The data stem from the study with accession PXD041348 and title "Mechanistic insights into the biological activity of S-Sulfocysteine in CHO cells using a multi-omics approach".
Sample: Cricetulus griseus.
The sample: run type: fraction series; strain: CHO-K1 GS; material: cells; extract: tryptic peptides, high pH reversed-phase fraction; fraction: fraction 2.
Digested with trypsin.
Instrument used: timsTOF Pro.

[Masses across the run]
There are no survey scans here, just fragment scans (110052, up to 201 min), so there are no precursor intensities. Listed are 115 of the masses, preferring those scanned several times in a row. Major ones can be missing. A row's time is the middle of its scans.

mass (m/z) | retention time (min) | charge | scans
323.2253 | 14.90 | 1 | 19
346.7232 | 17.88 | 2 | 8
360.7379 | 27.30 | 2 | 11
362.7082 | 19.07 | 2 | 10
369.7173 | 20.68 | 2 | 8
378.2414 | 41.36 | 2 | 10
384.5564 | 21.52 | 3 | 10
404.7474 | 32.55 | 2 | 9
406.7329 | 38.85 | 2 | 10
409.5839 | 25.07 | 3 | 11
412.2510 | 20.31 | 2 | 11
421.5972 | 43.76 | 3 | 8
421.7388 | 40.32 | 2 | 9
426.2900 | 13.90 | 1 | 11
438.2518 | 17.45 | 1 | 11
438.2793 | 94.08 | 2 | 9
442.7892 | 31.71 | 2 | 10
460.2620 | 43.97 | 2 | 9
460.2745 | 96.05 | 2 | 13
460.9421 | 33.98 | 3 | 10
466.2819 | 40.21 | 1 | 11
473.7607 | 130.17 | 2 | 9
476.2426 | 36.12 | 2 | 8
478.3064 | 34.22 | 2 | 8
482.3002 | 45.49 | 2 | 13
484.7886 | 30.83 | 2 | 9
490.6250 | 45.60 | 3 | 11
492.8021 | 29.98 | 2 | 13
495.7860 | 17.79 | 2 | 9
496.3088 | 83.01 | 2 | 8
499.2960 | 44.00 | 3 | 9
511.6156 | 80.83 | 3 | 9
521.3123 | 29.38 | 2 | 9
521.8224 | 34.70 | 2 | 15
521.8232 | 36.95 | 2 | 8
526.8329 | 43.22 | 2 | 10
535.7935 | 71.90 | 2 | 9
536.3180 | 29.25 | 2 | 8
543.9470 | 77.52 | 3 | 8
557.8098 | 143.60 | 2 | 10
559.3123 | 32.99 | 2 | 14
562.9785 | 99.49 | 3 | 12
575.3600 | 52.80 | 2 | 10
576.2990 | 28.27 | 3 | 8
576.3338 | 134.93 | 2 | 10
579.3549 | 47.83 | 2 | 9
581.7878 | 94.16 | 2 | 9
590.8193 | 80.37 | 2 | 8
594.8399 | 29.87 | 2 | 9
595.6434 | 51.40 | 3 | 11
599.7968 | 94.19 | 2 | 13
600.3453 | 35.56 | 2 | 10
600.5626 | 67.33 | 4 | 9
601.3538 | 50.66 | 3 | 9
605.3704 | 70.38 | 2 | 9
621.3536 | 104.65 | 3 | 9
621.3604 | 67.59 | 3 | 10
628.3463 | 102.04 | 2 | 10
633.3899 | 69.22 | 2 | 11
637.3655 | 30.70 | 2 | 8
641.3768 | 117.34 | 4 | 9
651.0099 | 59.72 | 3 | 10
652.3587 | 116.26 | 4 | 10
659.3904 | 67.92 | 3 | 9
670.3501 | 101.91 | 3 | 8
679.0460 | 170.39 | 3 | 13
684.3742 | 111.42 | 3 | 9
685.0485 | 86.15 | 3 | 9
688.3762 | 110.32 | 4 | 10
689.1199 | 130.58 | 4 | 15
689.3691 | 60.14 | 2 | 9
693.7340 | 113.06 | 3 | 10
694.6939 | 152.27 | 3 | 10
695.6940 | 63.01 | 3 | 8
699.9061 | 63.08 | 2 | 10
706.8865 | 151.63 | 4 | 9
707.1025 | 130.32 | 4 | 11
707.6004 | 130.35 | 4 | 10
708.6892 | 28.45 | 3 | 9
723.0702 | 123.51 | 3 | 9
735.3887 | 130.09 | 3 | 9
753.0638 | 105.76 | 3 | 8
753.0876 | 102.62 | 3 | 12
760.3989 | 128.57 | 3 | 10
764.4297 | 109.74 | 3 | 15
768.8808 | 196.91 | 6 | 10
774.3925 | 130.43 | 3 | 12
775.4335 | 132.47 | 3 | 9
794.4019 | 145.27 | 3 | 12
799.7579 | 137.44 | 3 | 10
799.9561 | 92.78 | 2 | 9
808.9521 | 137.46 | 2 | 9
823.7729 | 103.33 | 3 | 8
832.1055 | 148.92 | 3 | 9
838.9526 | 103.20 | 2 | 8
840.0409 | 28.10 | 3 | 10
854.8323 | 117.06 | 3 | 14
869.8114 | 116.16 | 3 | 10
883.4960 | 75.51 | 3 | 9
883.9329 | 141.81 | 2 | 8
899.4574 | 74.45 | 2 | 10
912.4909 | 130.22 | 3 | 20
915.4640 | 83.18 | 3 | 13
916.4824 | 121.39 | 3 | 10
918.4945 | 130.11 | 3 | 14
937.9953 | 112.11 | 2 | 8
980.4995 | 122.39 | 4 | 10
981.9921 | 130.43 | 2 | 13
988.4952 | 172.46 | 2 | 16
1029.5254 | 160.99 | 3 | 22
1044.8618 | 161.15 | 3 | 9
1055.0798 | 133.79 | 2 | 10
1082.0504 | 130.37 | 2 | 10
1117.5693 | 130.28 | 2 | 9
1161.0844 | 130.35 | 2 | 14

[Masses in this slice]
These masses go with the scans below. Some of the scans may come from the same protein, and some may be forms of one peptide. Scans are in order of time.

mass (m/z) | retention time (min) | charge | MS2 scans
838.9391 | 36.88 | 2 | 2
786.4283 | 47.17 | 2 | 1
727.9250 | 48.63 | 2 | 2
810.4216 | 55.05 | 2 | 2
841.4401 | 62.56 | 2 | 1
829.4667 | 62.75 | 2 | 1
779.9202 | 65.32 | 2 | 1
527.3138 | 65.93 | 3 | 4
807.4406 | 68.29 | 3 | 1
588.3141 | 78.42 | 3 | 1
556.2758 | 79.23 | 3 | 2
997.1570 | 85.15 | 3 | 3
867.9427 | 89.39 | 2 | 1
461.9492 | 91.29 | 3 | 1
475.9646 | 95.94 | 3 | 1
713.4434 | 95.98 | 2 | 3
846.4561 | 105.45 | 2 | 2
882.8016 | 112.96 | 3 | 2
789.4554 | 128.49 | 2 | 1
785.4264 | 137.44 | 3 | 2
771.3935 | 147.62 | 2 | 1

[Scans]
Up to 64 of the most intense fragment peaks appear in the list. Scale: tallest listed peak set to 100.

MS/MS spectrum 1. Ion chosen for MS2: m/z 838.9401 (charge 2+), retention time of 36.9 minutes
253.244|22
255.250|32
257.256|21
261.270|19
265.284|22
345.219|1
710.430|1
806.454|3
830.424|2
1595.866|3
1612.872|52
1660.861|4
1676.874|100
Proposed peptides:
#1 [+304.2071]-M[+15.9949]ENGQSTGTK[+304.2071] (prob. 0.60)
Source protein: Poly(U)-binding-splicing factor PUF60 (Puf60, A0A9J7JHH0), if the peptide is right
Explained peaks: y4 710.430; precursor-NH3(2+) 830.424; precursor 1676.874

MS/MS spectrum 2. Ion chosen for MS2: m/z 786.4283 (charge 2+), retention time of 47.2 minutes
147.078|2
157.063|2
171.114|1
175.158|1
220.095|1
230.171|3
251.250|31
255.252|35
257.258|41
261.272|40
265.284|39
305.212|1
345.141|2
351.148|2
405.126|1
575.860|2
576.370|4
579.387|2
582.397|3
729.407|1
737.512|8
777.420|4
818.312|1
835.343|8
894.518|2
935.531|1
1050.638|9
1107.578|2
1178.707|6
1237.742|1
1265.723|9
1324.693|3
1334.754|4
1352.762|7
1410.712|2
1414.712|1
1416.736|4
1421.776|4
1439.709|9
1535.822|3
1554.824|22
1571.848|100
Proposed peptides:
#1 [+304.2071]-K[+304.2071]PTDGASSSN (prob. 0.80)
Source protein: Nuclear autoantigenic sperm protein (Nasp, A0A8C2QDE0), if the peptide is right
Explained peaks: y2 220.095; intact tag 305.212; b1 737.512; precursor-H2O(2+) 777.420; y9-NH3 818.312; y9 835.343; b4 1050.638; b6 1178.707; a7 1237.742; b7 1265.723; b8-H2O 1334.754; b8 1352.762; b9-H2O 1421.776; precursor 1571.848

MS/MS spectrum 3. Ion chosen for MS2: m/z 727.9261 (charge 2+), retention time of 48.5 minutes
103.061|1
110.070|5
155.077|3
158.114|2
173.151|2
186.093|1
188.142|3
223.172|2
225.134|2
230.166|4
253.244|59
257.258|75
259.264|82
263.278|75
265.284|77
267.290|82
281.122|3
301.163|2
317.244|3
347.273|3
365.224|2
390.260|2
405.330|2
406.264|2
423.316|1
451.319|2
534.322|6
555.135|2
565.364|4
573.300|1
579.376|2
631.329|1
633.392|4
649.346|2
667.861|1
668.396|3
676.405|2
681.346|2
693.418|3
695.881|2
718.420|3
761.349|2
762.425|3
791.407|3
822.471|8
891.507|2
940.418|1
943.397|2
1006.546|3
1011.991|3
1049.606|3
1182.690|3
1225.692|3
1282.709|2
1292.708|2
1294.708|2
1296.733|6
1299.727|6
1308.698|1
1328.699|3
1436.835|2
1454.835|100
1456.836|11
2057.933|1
Proposed peptides:
#1 [+304.2071]-TQVEQNK[+304.2071] (prob. 0.90)
Source protein: Dystonin (Dst, A0A8C2LHE5)
Explained peaks: b1 406.264; y1 451.319; b2 534.322; y2 565.364; b3 633.392; y3-NH3 676.405; y3 693.418; b4 762.425; y4 822.471; y6 1049.606

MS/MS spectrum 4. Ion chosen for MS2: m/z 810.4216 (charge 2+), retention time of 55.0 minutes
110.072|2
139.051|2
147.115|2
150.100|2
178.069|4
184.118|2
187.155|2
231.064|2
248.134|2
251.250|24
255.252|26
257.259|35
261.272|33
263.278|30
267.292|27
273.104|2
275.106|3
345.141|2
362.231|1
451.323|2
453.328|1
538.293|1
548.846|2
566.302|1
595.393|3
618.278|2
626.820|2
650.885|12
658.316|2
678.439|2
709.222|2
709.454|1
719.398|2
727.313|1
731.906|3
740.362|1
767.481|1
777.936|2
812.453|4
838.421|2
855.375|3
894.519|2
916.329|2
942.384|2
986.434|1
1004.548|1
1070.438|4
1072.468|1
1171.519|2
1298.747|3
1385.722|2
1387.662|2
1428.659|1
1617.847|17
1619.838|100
Proposed peptides:
#1 [+304.2071]-TC[+57.0215]C[+57.0215]ESAGVK[+304.2071] (prob. 0.90)
Source protein: Cyclic GMP-AMP synthase (Cgas, A0A8C2N0X9)
Explained peaks: y1 451.323; a2 538.293; b2 566.302; y4 678.439; b4 855.375; y6 894.519; b5 942.384; b7 1070.438; precursor 1619.838

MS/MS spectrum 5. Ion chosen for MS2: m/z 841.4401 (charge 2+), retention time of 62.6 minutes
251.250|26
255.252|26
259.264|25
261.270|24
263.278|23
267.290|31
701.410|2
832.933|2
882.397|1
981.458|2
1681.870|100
Proposed peptides:
#1 [+304.2071]-NEC[+57.0215]SSVYSK[+304.2071] (prob. 0.90)
Source protein: Dystonin (Dst, A0A8C2LHE5)
Explained peaks: y3 701.410; precursor-NH3(2+) 832.933; b5 882.397; b6 981.458; precursor 1681.870

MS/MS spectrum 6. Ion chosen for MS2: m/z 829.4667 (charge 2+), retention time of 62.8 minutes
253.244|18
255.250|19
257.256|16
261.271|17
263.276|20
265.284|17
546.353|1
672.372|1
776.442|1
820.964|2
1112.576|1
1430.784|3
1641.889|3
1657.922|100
Proposed peptides:
#1 [+304.2071]-QLTESSGEAK[+304.2071] (prob. 0.60)
Source protein: Nuclear autoantigenic sperm protein (Nasp, A0A8C2QDE0), if the peptide is right
Explained peaks: b2 546.353; b4 776.442; precursor-NH3(2+) 820.964; y8 1112.576; precursor 1657.922

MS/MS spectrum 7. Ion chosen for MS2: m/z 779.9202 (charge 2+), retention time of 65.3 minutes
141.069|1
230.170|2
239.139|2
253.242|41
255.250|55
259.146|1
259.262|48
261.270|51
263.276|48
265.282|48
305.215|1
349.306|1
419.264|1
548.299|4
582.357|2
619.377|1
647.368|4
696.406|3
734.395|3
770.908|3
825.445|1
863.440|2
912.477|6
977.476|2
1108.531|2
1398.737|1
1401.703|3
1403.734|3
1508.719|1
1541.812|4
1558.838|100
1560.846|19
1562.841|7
Proposed peptides:
#1 [+304.2071]-NEVSENMK[+304.2071] (prob. 0.90)
Source protein: Nuclear autoantigenic sperm protein (Nasp, A0A8C2QDE0)
Explained peaks: intact tag 305.215; b1 419.264; b2 548.299; y2 582.357; a3 619.377; b3 647.368; y3 696.406; b4 734.395; precursor-H2O(2+) 770.908; y4 825.445; b5 863.440; y5 912.477; b6 977.476; b7 1108.531; precursor 1558.838

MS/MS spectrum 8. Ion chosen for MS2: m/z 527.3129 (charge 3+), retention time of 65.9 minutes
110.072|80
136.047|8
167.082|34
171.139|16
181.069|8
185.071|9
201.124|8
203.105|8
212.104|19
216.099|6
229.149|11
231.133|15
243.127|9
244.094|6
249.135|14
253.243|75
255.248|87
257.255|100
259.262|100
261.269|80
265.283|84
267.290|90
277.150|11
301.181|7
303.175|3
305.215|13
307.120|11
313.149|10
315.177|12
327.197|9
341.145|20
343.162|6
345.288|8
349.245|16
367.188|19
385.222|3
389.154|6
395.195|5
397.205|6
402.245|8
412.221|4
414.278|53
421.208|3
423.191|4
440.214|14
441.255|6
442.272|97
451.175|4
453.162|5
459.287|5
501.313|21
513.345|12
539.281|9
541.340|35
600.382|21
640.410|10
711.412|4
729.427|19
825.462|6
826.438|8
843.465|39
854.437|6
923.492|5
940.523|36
Proposed peptides:
#1 [+304.2071]-HVVPNEVVVQR (prob. 0.99)
Source protein: Gelsolin (H671_6g15713, A0A061HXN7)
Explained peaks: imm(H) 110.072; y2 303.175; intact tag 305.215; internal PNE 341.145; internal NEV 343.162; y3-NH3 385.222; y3 402.245; a1 414.278; internal VPNE 440.214; b1 442.272; y4 501.313; a2 513.345; internal PNEVV 539.281; b2 541.340; y5 600.382; b3 640.410; y6-H2O 711.412; y6 729.427; y7-H2O 825.462; y7-NH3 826.438; y7 843.465; y8-NH3 923.492; y8 940.523

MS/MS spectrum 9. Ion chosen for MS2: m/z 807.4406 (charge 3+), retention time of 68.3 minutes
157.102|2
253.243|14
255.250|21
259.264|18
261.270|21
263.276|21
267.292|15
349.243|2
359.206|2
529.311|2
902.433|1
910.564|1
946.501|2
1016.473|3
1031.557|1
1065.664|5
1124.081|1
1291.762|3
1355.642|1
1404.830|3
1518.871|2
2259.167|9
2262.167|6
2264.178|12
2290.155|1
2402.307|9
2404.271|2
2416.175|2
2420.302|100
Proposed peptides:
#1 [+304.2071]-AK[+304.2071]QEPELNGGSGDAVPSR (prob. 0.90)
Source protein: Nuclear autoantigenic sperm protein (Nasp, A0A8C2QDE0)
Explained peaks: y3 359.206; y5 529.311; y10 902.433; b13(2+) 946.501; y11 1016.473; b15(2+) 1031.557; b4 1065.664; b6 1291.762; y14 1355.642; b7 1404.830; b8 1518.871; precursor 2420.302

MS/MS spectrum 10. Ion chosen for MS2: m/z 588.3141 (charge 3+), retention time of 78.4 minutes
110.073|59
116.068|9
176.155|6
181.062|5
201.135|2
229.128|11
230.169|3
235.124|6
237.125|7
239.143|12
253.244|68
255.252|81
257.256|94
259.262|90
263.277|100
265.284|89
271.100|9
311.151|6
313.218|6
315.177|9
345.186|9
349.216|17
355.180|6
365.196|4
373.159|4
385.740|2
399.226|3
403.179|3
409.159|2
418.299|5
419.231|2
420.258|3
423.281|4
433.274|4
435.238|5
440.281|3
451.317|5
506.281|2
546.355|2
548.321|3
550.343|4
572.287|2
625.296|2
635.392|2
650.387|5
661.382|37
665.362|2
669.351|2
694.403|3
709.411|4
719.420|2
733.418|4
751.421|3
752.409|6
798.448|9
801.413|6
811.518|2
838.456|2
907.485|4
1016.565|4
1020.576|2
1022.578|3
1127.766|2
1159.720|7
Proposed peptides:
#1 [+304.2071]-IMTTSSEEEK[+304.2071] (prob. 0.90)
Source protein: Dystonin (Dst, A0A8C2LHE5)
Explained peaks: b1 418.299; y1 451.317; b3 650.387; y3 709.411; b4-H2O 733.418; b4 751.421; b5 838.456; b6-H2O 907.485

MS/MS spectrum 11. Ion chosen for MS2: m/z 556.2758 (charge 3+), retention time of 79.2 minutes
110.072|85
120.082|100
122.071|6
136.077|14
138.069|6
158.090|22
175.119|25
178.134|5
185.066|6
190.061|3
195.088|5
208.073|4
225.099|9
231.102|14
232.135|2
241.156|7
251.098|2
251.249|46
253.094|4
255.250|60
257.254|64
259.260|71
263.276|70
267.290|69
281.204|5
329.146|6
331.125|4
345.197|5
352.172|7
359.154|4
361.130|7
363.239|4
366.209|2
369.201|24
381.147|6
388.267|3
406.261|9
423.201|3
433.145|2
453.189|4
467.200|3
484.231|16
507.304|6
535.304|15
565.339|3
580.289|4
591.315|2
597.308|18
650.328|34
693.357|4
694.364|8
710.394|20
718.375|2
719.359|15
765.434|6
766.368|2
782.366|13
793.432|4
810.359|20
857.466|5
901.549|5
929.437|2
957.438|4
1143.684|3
Proposed peptides:
#1 [+304.2071]-TEDC[+57.0215]FILDHGR (prob. 0.99)
Source protein: Gelsolin (H671_6g15713, A0A061HXN7)
Explained peaks: imm(H) 110.072; imm(F) 120.082; y1-NH3 158.090; y1 175.119; internal HG 195.088; internal DH-CO 225.099; internal DH 253.094; y3-NH3 352.172; y3 369.201; b1 406.261; internal LDHG 423.201; y4-NH3 467.200; y4 484.231; a2 507.304; b2 535.304; y5-NH3 580.289; y5 597.308; b3 650.328; y6-NH3 693.357; y6 710.394; a4 782.366; b4 810.359; y7 857.466; a5 929.437; b5 957.438

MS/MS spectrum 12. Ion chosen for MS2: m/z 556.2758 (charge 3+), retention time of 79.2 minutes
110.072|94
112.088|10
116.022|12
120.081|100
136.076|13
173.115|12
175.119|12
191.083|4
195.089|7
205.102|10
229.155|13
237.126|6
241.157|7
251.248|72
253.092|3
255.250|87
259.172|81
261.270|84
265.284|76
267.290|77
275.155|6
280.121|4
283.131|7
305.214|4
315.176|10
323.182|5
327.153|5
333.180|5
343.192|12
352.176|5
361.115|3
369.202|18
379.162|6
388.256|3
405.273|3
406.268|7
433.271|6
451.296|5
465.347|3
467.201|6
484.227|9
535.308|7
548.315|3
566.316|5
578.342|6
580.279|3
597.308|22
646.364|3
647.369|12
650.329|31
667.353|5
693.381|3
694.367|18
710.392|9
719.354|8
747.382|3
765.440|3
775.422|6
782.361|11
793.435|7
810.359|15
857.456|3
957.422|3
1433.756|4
The same precursor as scan 11 and at about the same time. Shared peaks include that scan's b4, b5, y1, y3, y4, y5, y6 and y7.
Proposed peptides:
#1 [+304.2071]-TEDC[+57.0215]FILDHGR (prob. 0.99)
Source protein: Gelsolin (H671_6g15713, A0A061HXN7)
Explained peaks: imm(H) 110.072; imm(R-NH3) 112.088; imm(F) 120.081; y1 175.119; intact tag 305.214; y3-NH3 352.176; y3 369.202; b1 406.268; y4-NH3 467.201; y4 484.227; b2 535.308; y5-NH3 580.279; y5 597.308; b3 650.329; y6-NH3 693.381; y6 710.392; a4 782.361; b4 810.359; y7 857.456; b5 957.422

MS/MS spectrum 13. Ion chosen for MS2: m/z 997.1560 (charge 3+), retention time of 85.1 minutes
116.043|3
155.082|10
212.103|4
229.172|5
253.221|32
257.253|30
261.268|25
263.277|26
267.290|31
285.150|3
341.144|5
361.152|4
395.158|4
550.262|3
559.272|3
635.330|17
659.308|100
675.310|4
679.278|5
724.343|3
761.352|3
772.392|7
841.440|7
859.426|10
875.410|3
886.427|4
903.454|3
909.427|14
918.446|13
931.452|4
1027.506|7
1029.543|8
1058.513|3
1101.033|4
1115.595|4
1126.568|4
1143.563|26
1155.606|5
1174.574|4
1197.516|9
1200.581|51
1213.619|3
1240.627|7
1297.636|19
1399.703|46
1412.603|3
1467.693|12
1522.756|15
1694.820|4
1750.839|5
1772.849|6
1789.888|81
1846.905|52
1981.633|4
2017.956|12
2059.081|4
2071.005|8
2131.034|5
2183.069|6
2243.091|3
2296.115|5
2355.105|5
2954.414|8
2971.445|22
Proposed peptides: unidentified
Several fragments fit a peptide of similar m/z: [+304.2071]-C[+57.0215]VC[+57.0215]GQC[+57.0215]QC[+57.0215]TEPGAFGETC[+57.0215]EK[+304.2071]/3 at m/z 996.11, with b3 724.343; y4 841.440; b5 909.427; y6 1027.506; y7 1174.574; b7 1197.516

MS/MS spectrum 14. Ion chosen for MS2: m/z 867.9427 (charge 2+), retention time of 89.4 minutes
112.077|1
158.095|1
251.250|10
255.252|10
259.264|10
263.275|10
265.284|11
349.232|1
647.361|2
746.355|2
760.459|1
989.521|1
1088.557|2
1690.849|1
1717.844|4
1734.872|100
Proposed peptides:
#1 [+304.2071]-NIDINDVTPNC[+57.0215]R (prob. 0.90)
Source protein: 26S protease regulatory subunit 8 (I79_008315, G3HCU8)
Explained peaks: y1-NH3 158.095; b3 647.361; y6 746.355; b4 760.459; b6 989.521; precursor 1734.872

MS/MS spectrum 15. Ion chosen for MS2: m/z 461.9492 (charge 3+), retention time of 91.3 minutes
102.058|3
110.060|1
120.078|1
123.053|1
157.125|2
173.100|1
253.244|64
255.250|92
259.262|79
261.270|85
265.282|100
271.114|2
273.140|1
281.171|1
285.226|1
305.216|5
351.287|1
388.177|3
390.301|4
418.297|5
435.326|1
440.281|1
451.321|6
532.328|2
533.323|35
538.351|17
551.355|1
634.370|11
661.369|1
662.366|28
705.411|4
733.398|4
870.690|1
Proposed peptides:
#1 [+304.2071]-DLEALSK[+304.2071] (prob. 0.70)
Source protein: Dystonin (Dst, A0A8C2LHE5), if the peptide is right
Explained peaks: intact tag 305.216; y1 451.321; b2 533.323; y2 538.351; a3 634.370; b3 662.366; a4 705.411; b4 733.398

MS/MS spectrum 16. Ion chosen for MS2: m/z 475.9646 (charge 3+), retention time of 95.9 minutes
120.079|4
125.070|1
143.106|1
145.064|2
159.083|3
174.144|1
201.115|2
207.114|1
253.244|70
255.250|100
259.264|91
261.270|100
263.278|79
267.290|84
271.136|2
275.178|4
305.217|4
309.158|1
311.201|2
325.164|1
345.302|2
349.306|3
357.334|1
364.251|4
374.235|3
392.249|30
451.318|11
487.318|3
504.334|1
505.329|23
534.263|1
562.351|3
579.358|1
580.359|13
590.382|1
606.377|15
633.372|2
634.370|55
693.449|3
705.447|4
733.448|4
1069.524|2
Proposed peptides:
#1 [+304.2071]-SIEVIEK[+304.2071] (prob. 0.99)
Source protein: Nuclear autoantigenic sperm protein (Nasp, A0A8C2QDE0)
Explained peaks: a1 364.251; b1 392.249; y1 451.318; b2-H2O 487.318; b2 505.329; y2-H2O 562.351; y2 580.359; a3 606.377; b3 634.370; y3 693.449; a4 705.447; b4 733.448

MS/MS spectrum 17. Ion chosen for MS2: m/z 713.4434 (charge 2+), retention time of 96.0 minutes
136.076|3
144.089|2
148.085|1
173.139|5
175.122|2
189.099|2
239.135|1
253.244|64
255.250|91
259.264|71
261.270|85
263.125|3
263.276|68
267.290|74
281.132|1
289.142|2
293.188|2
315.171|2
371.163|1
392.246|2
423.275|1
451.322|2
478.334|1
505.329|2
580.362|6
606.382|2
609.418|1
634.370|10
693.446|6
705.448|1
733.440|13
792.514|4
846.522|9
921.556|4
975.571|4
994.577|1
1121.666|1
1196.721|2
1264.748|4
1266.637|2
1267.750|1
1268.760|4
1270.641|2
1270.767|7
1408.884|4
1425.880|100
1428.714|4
The same neutral mass as scan 16, at another charge and at about the same time. Shared peaks include scan 16's b1, b2, b3, b4, y1, y2 and y3.
Proposed peptides:
#1 [+304.2071]-SIEVIEK[+304.2071] (prob. 0.90)
Source protein: Nuclear autoantigenic sperm protein (Nasp, A0A8C2QDE0)
Explained peaks: b1 392.246; y1 451.322; b2 505.329; y2 580.362; a3 606.382; b3 634.370; y3 693.446; a4 705.448; b4 733.440; y4 792.514; b5 846.522; y5 921.556; b6 975.571; precursor 1425.880

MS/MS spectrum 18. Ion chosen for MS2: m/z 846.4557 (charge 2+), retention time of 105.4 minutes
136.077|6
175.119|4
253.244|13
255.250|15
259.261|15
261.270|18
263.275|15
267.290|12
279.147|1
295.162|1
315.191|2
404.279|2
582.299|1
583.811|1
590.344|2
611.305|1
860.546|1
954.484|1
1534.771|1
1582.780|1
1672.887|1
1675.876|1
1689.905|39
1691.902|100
Proposed peptides:
#1 [+304.2071]-VADENPFAQGALR (prob. 0.60)
Source protein: Gelsolin (H671_6g15713, A0A061HXN7), if the peptide is right
Explained peaks: y1 175.119; b1 404.279; b3 590.344; precursor 1691.902

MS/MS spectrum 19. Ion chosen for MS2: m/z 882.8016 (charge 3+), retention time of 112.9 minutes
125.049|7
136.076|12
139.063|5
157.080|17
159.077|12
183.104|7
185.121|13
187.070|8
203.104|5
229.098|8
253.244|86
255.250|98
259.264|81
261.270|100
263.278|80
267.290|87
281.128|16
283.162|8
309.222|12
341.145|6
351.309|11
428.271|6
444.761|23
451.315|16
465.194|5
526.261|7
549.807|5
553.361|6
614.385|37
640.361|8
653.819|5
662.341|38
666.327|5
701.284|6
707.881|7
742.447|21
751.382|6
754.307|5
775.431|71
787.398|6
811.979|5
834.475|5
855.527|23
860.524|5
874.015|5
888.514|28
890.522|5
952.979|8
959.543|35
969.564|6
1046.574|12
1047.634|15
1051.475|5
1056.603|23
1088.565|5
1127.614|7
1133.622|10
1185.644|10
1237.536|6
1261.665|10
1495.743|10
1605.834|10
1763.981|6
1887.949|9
Proposed peptides:
#1 [+304.2071]-AGNDLIASSAGEEASNLQYK[+304.2071] (prob. 0.99)
Source protein: Dystonin (Dst, A0A8C2LHE5)
Explained peaks: imm(Y) 136.076; y4(2+) 428.271; y1 451.315; y2 614.385; b4 662.341; y3 742.447; b5 775.431; y4 855.527; b6 888.514; b7 959.543; y5 969.564; b8 1046.574; y6 1056.603; b9 1133.622; b11 1261.665; y11-H2O 1495.743; b17-NH3 1887.949

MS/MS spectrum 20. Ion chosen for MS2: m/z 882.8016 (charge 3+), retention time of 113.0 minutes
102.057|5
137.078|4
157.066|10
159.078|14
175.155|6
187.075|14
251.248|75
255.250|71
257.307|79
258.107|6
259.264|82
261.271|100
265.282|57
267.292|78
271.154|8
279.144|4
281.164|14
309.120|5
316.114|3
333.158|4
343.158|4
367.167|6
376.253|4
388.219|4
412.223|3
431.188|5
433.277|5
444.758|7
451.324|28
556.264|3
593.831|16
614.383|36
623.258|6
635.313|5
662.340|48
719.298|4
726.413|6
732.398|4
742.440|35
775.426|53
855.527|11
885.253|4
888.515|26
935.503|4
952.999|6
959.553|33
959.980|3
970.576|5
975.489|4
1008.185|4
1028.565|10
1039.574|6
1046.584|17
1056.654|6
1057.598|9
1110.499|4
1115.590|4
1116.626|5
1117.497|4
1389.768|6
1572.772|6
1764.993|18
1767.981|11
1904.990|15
Same precursor as scan 19 and at about the same time. Shared peaks include scan 19's b5, b6, b7, b8, y1, y2, y3 and y4.
Proposed peptides:
#1 [+304.2071]-AGNDLIASSAGEEASNLQYK[+304.2071] (prob. 0.99)
Source protein: Dystonin (Dst, A0A8C2LHE5)
Explained peaks: internal AGE 258.107; internal GEE 316.114; b1 376.253; b2 433.277; y1 451.324; y2 614.383; b4 662.340; y3 742.440; b5 775.426; y4 855.527; b6 888.515; b7 959.553; b8-H2O 1028.565; y6-NH3 1039.574; b8 1046.584; b9-H2O 1115.590; b14-H2O 1572.772; b17 1904.990

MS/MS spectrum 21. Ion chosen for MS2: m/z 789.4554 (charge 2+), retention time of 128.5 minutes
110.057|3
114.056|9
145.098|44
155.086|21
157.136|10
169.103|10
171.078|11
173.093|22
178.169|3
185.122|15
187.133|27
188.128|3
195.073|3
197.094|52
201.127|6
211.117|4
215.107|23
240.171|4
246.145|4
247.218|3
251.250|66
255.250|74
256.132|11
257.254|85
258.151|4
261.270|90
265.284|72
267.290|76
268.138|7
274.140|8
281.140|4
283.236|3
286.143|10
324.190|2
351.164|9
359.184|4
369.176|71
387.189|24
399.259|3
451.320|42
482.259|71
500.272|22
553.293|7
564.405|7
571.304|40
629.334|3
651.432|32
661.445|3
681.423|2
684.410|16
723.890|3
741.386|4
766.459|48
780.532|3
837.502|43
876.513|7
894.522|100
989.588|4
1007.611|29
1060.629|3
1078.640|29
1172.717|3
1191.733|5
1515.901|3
Proposed peptides:
#1 [+42.0106]-ATATIALGADSIK[+304.2071] (prob. 0.99)
Source protein: Poly(U)-binding-splicing factor PUF60 (Puf60, A0A9J7JHH0)
Explained peaks: b1 114.056; internal TA-CO 145.098; internal TA 173.093; b2-H2O 197.094; internal TAT-H2O 256.132; internal TAT 274.140; b3 286.143; b4-H2O 369.176; b4 387.189; internal TIAL 399.259; y1 451.320; b5-H2O 482.259; b5 500.272; b6-H2O 553.293; y2 564.405; b6 571.304; y3 651.432; y4 766.459; y5 837.502; y6-H2O 876.513; y6 894.522; y7-H2O 989.588; y7 1007.611; y8-H2O 1060.629; y8 1078.640; y9 1191.733

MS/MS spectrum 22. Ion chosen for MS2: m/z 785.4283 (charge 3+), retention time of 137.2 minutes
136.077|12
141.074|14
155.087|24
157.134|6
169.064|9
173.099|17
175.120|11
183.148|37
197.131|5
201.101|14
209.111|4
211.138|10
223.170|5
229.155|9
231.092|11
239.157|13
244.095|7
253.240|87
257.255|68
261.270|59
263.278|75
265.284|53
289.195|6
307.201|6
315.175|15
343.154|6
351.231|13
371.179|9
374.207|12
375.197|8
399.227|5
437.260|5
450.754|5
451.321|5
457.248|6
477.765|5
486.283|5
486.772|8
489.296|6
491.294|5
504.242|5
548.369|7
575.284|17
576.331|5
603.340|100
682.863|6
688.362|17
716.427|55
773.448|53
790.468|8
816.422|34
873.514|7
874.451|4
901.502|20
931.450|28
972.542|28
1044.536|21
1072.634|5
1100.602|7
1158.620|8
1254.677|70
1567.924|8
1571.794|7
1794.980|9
Proposed peptides:
#1 [+304.2071]-PSNIGQAQPIIDQLAEEAR (prob. 0.99)
Source protein: Poly(U)-binding-splicing factor PUF60 (Puf60, A0A9J7JHH0)
Explained peaks: y1 175.120; internal DQ 244.095; y3 375.197; b2 489.296; y4 504.242; y5 575.284; b3 603.340; y12-H2O(2+) 682.863; y6 688.362; b4 716.427; b5 773.448; y7 816.422; a6 873.514; b6 901.502; y8 931.450; b7 972.542; y9 1044.536; b8 1100.602; y11 1254.677

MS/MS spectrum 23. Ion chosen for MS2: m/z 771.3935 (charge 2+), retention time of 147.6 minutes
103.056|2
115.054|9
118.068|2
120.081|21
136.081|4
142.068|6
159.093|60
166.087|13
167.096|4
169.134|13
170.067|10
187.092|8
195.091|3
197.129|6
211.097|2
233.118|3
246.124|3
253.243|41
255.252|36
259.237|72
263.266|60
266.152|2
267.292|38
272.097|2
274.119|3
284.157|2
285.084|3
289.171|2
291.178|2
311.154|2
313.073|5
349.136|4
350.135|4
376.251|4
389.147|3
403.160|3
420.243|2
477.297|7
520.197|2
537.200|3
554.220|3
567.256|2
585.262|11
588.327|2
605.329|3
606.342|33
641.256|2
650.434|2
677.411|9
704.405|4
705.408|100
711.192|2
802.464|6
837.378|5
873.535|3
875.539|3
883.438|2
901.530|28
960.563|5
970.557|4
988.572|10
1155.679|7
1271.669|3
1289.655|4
Proposed peptides:
#1 [+304.2071]-ATEVPVSWDSF (prob. 0.99)
Source protein: Gelsolin (H671_6g15713, A0A061HXN7)
Explained peaks: imm(F) 120.081; imm(W) 159.093; y1 166.087; internal VP-CO 169.134; internal VP 197.129; internal SW-CO 246.124; internal SW 274.119; y3-H2O 350.135; b1 376.251; internal SWD 389.147; b2 477.297; y4 554.220; internal PVSWD 585.262; b3-H2O 588.327; b3 606.342; y5 641.256; a4 677.411; b4 705.408; b5 802.464; y7 837.378; a6 873.535; b6 901.530; a7 960.563; b7-H2O 970.557; b7 988.572; b9-H2O 1271.669; b9 1289.655

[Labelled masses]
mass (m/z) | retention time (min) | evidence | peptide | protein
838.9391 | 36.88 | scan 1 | [+304.2071]-M[+15.9949]ENGQSTGTK[+304.2071] (uncertain) | Puf60, if the peptide is right
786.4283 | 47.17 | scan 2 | [+304.2071]-K[+304.2071]PTDGASSSN (uncertain) | Nasp, if the peptide is right
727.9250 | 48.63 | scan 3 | [+304.2071]-TQVEQNK[+304.2071] | Dst
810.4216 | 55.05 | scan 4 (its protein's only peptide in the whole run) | [+304.2071]-TC[+57.0215]C[+57.0215]ESAGVK[+304.2071] | Cgas (rests on one peptide)
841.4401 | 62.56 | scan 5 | [+304.2071]-NEC[+57.0215]SSVYSK[+304.2071] | Dst
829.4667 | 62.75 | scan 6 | [+304.2071]-QLTESSGEAK[+304.2071] (uncertain) | Nasp, if the peptide is right
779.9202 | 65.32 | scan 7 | [+304.2071]-NEVSENMK[+304.2071] | Nasp
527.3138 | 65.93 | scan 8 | [+304.2071]-HVVPNEVVVQR | Gelsolin (A0A061HXN7)
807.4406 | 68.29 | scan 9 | [+304.2071]-AK[+304.2071]QEPELNGGSGDAVPSR | Nasp
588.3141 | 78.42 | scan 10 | [+304.2071]-IMTTSSEEEK[+304.2071] | Dst
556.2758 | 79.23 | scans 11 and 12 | [+304.2071]-TEDC[+57.0215]FILDHGR | Gelsolin (A0A061HXN7)
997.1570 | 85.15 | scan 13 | not assigned | -
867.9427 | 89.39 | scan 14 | [+304.2071]-NIDINDVTPNC[+57.0215]R | 26S protease regulatory subunit 8 (G3HCU8)
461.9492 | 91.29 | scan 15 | [+304.2071]-DLEALSK[+304.2071] (uncertain) | Dst, if the peptide is right
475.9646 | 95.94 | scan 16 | [+304.2071]-SIEVIEK[+304.2071] | Nasp
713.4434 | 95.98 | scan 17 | [+304.2071]-SIEVIEK[+304.2071] | Nasp
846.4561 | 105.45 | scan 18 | [+304.2071]-VADENPFAQGALR (uncertain) | Gelsolin (A0A061HXN7), if the peptide is right
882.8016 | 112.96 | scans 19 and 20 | [+304.2071]-AGNDLIASSAGEEASNLQYK[+304.2071] | Dst
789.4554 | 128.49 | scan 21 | [+42.0106]-ATATIALGADSIK[+304.2071] | Puf60
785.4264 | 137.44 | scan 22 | [+304.2071]-PSNIGQAQPIIDQLAEEAR | Puf60
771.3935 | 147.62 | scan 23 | [+304.2071]-ATEVPVSWDSF | Gelsolin (A0A061HXN7)

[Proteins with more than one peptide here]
- Scans 3, 5, 10, 19 and 20: 4 peptides of Dystonin (Dst, A0A8C2LHE5). These scans cover residues 659-667, 4695-4701, 6037-6046 and 6582-6601 of its 7726 residues. Scan 15 may belong here too.
- Scans 7, 9, 16 and 17: 3 peptides of Nuclear autoantigenic sperm protein (Nasp, A0A8C2QDE0). These scans cover residues 592-598 and 717-742 of its 777 residues. Scans 2 and 6 may belong here too.
- Scans 8, 11, 12 and 23: 3 peptides of Gelsolin (H671_6g15713, A0A061HXN7). These scans cover residues 174-184, 196-206 and 324-334 of its 778 residues. Scan 18 may belong here too.
- Scans 21 and 22: 2 peptides of Poly(U)-binding-splicing factor PUF60 (Puf60, A0A9J7JHH0). These scans cover residues 2-14 and 176-194 of its 530 residues. Scan 1 may belong here too.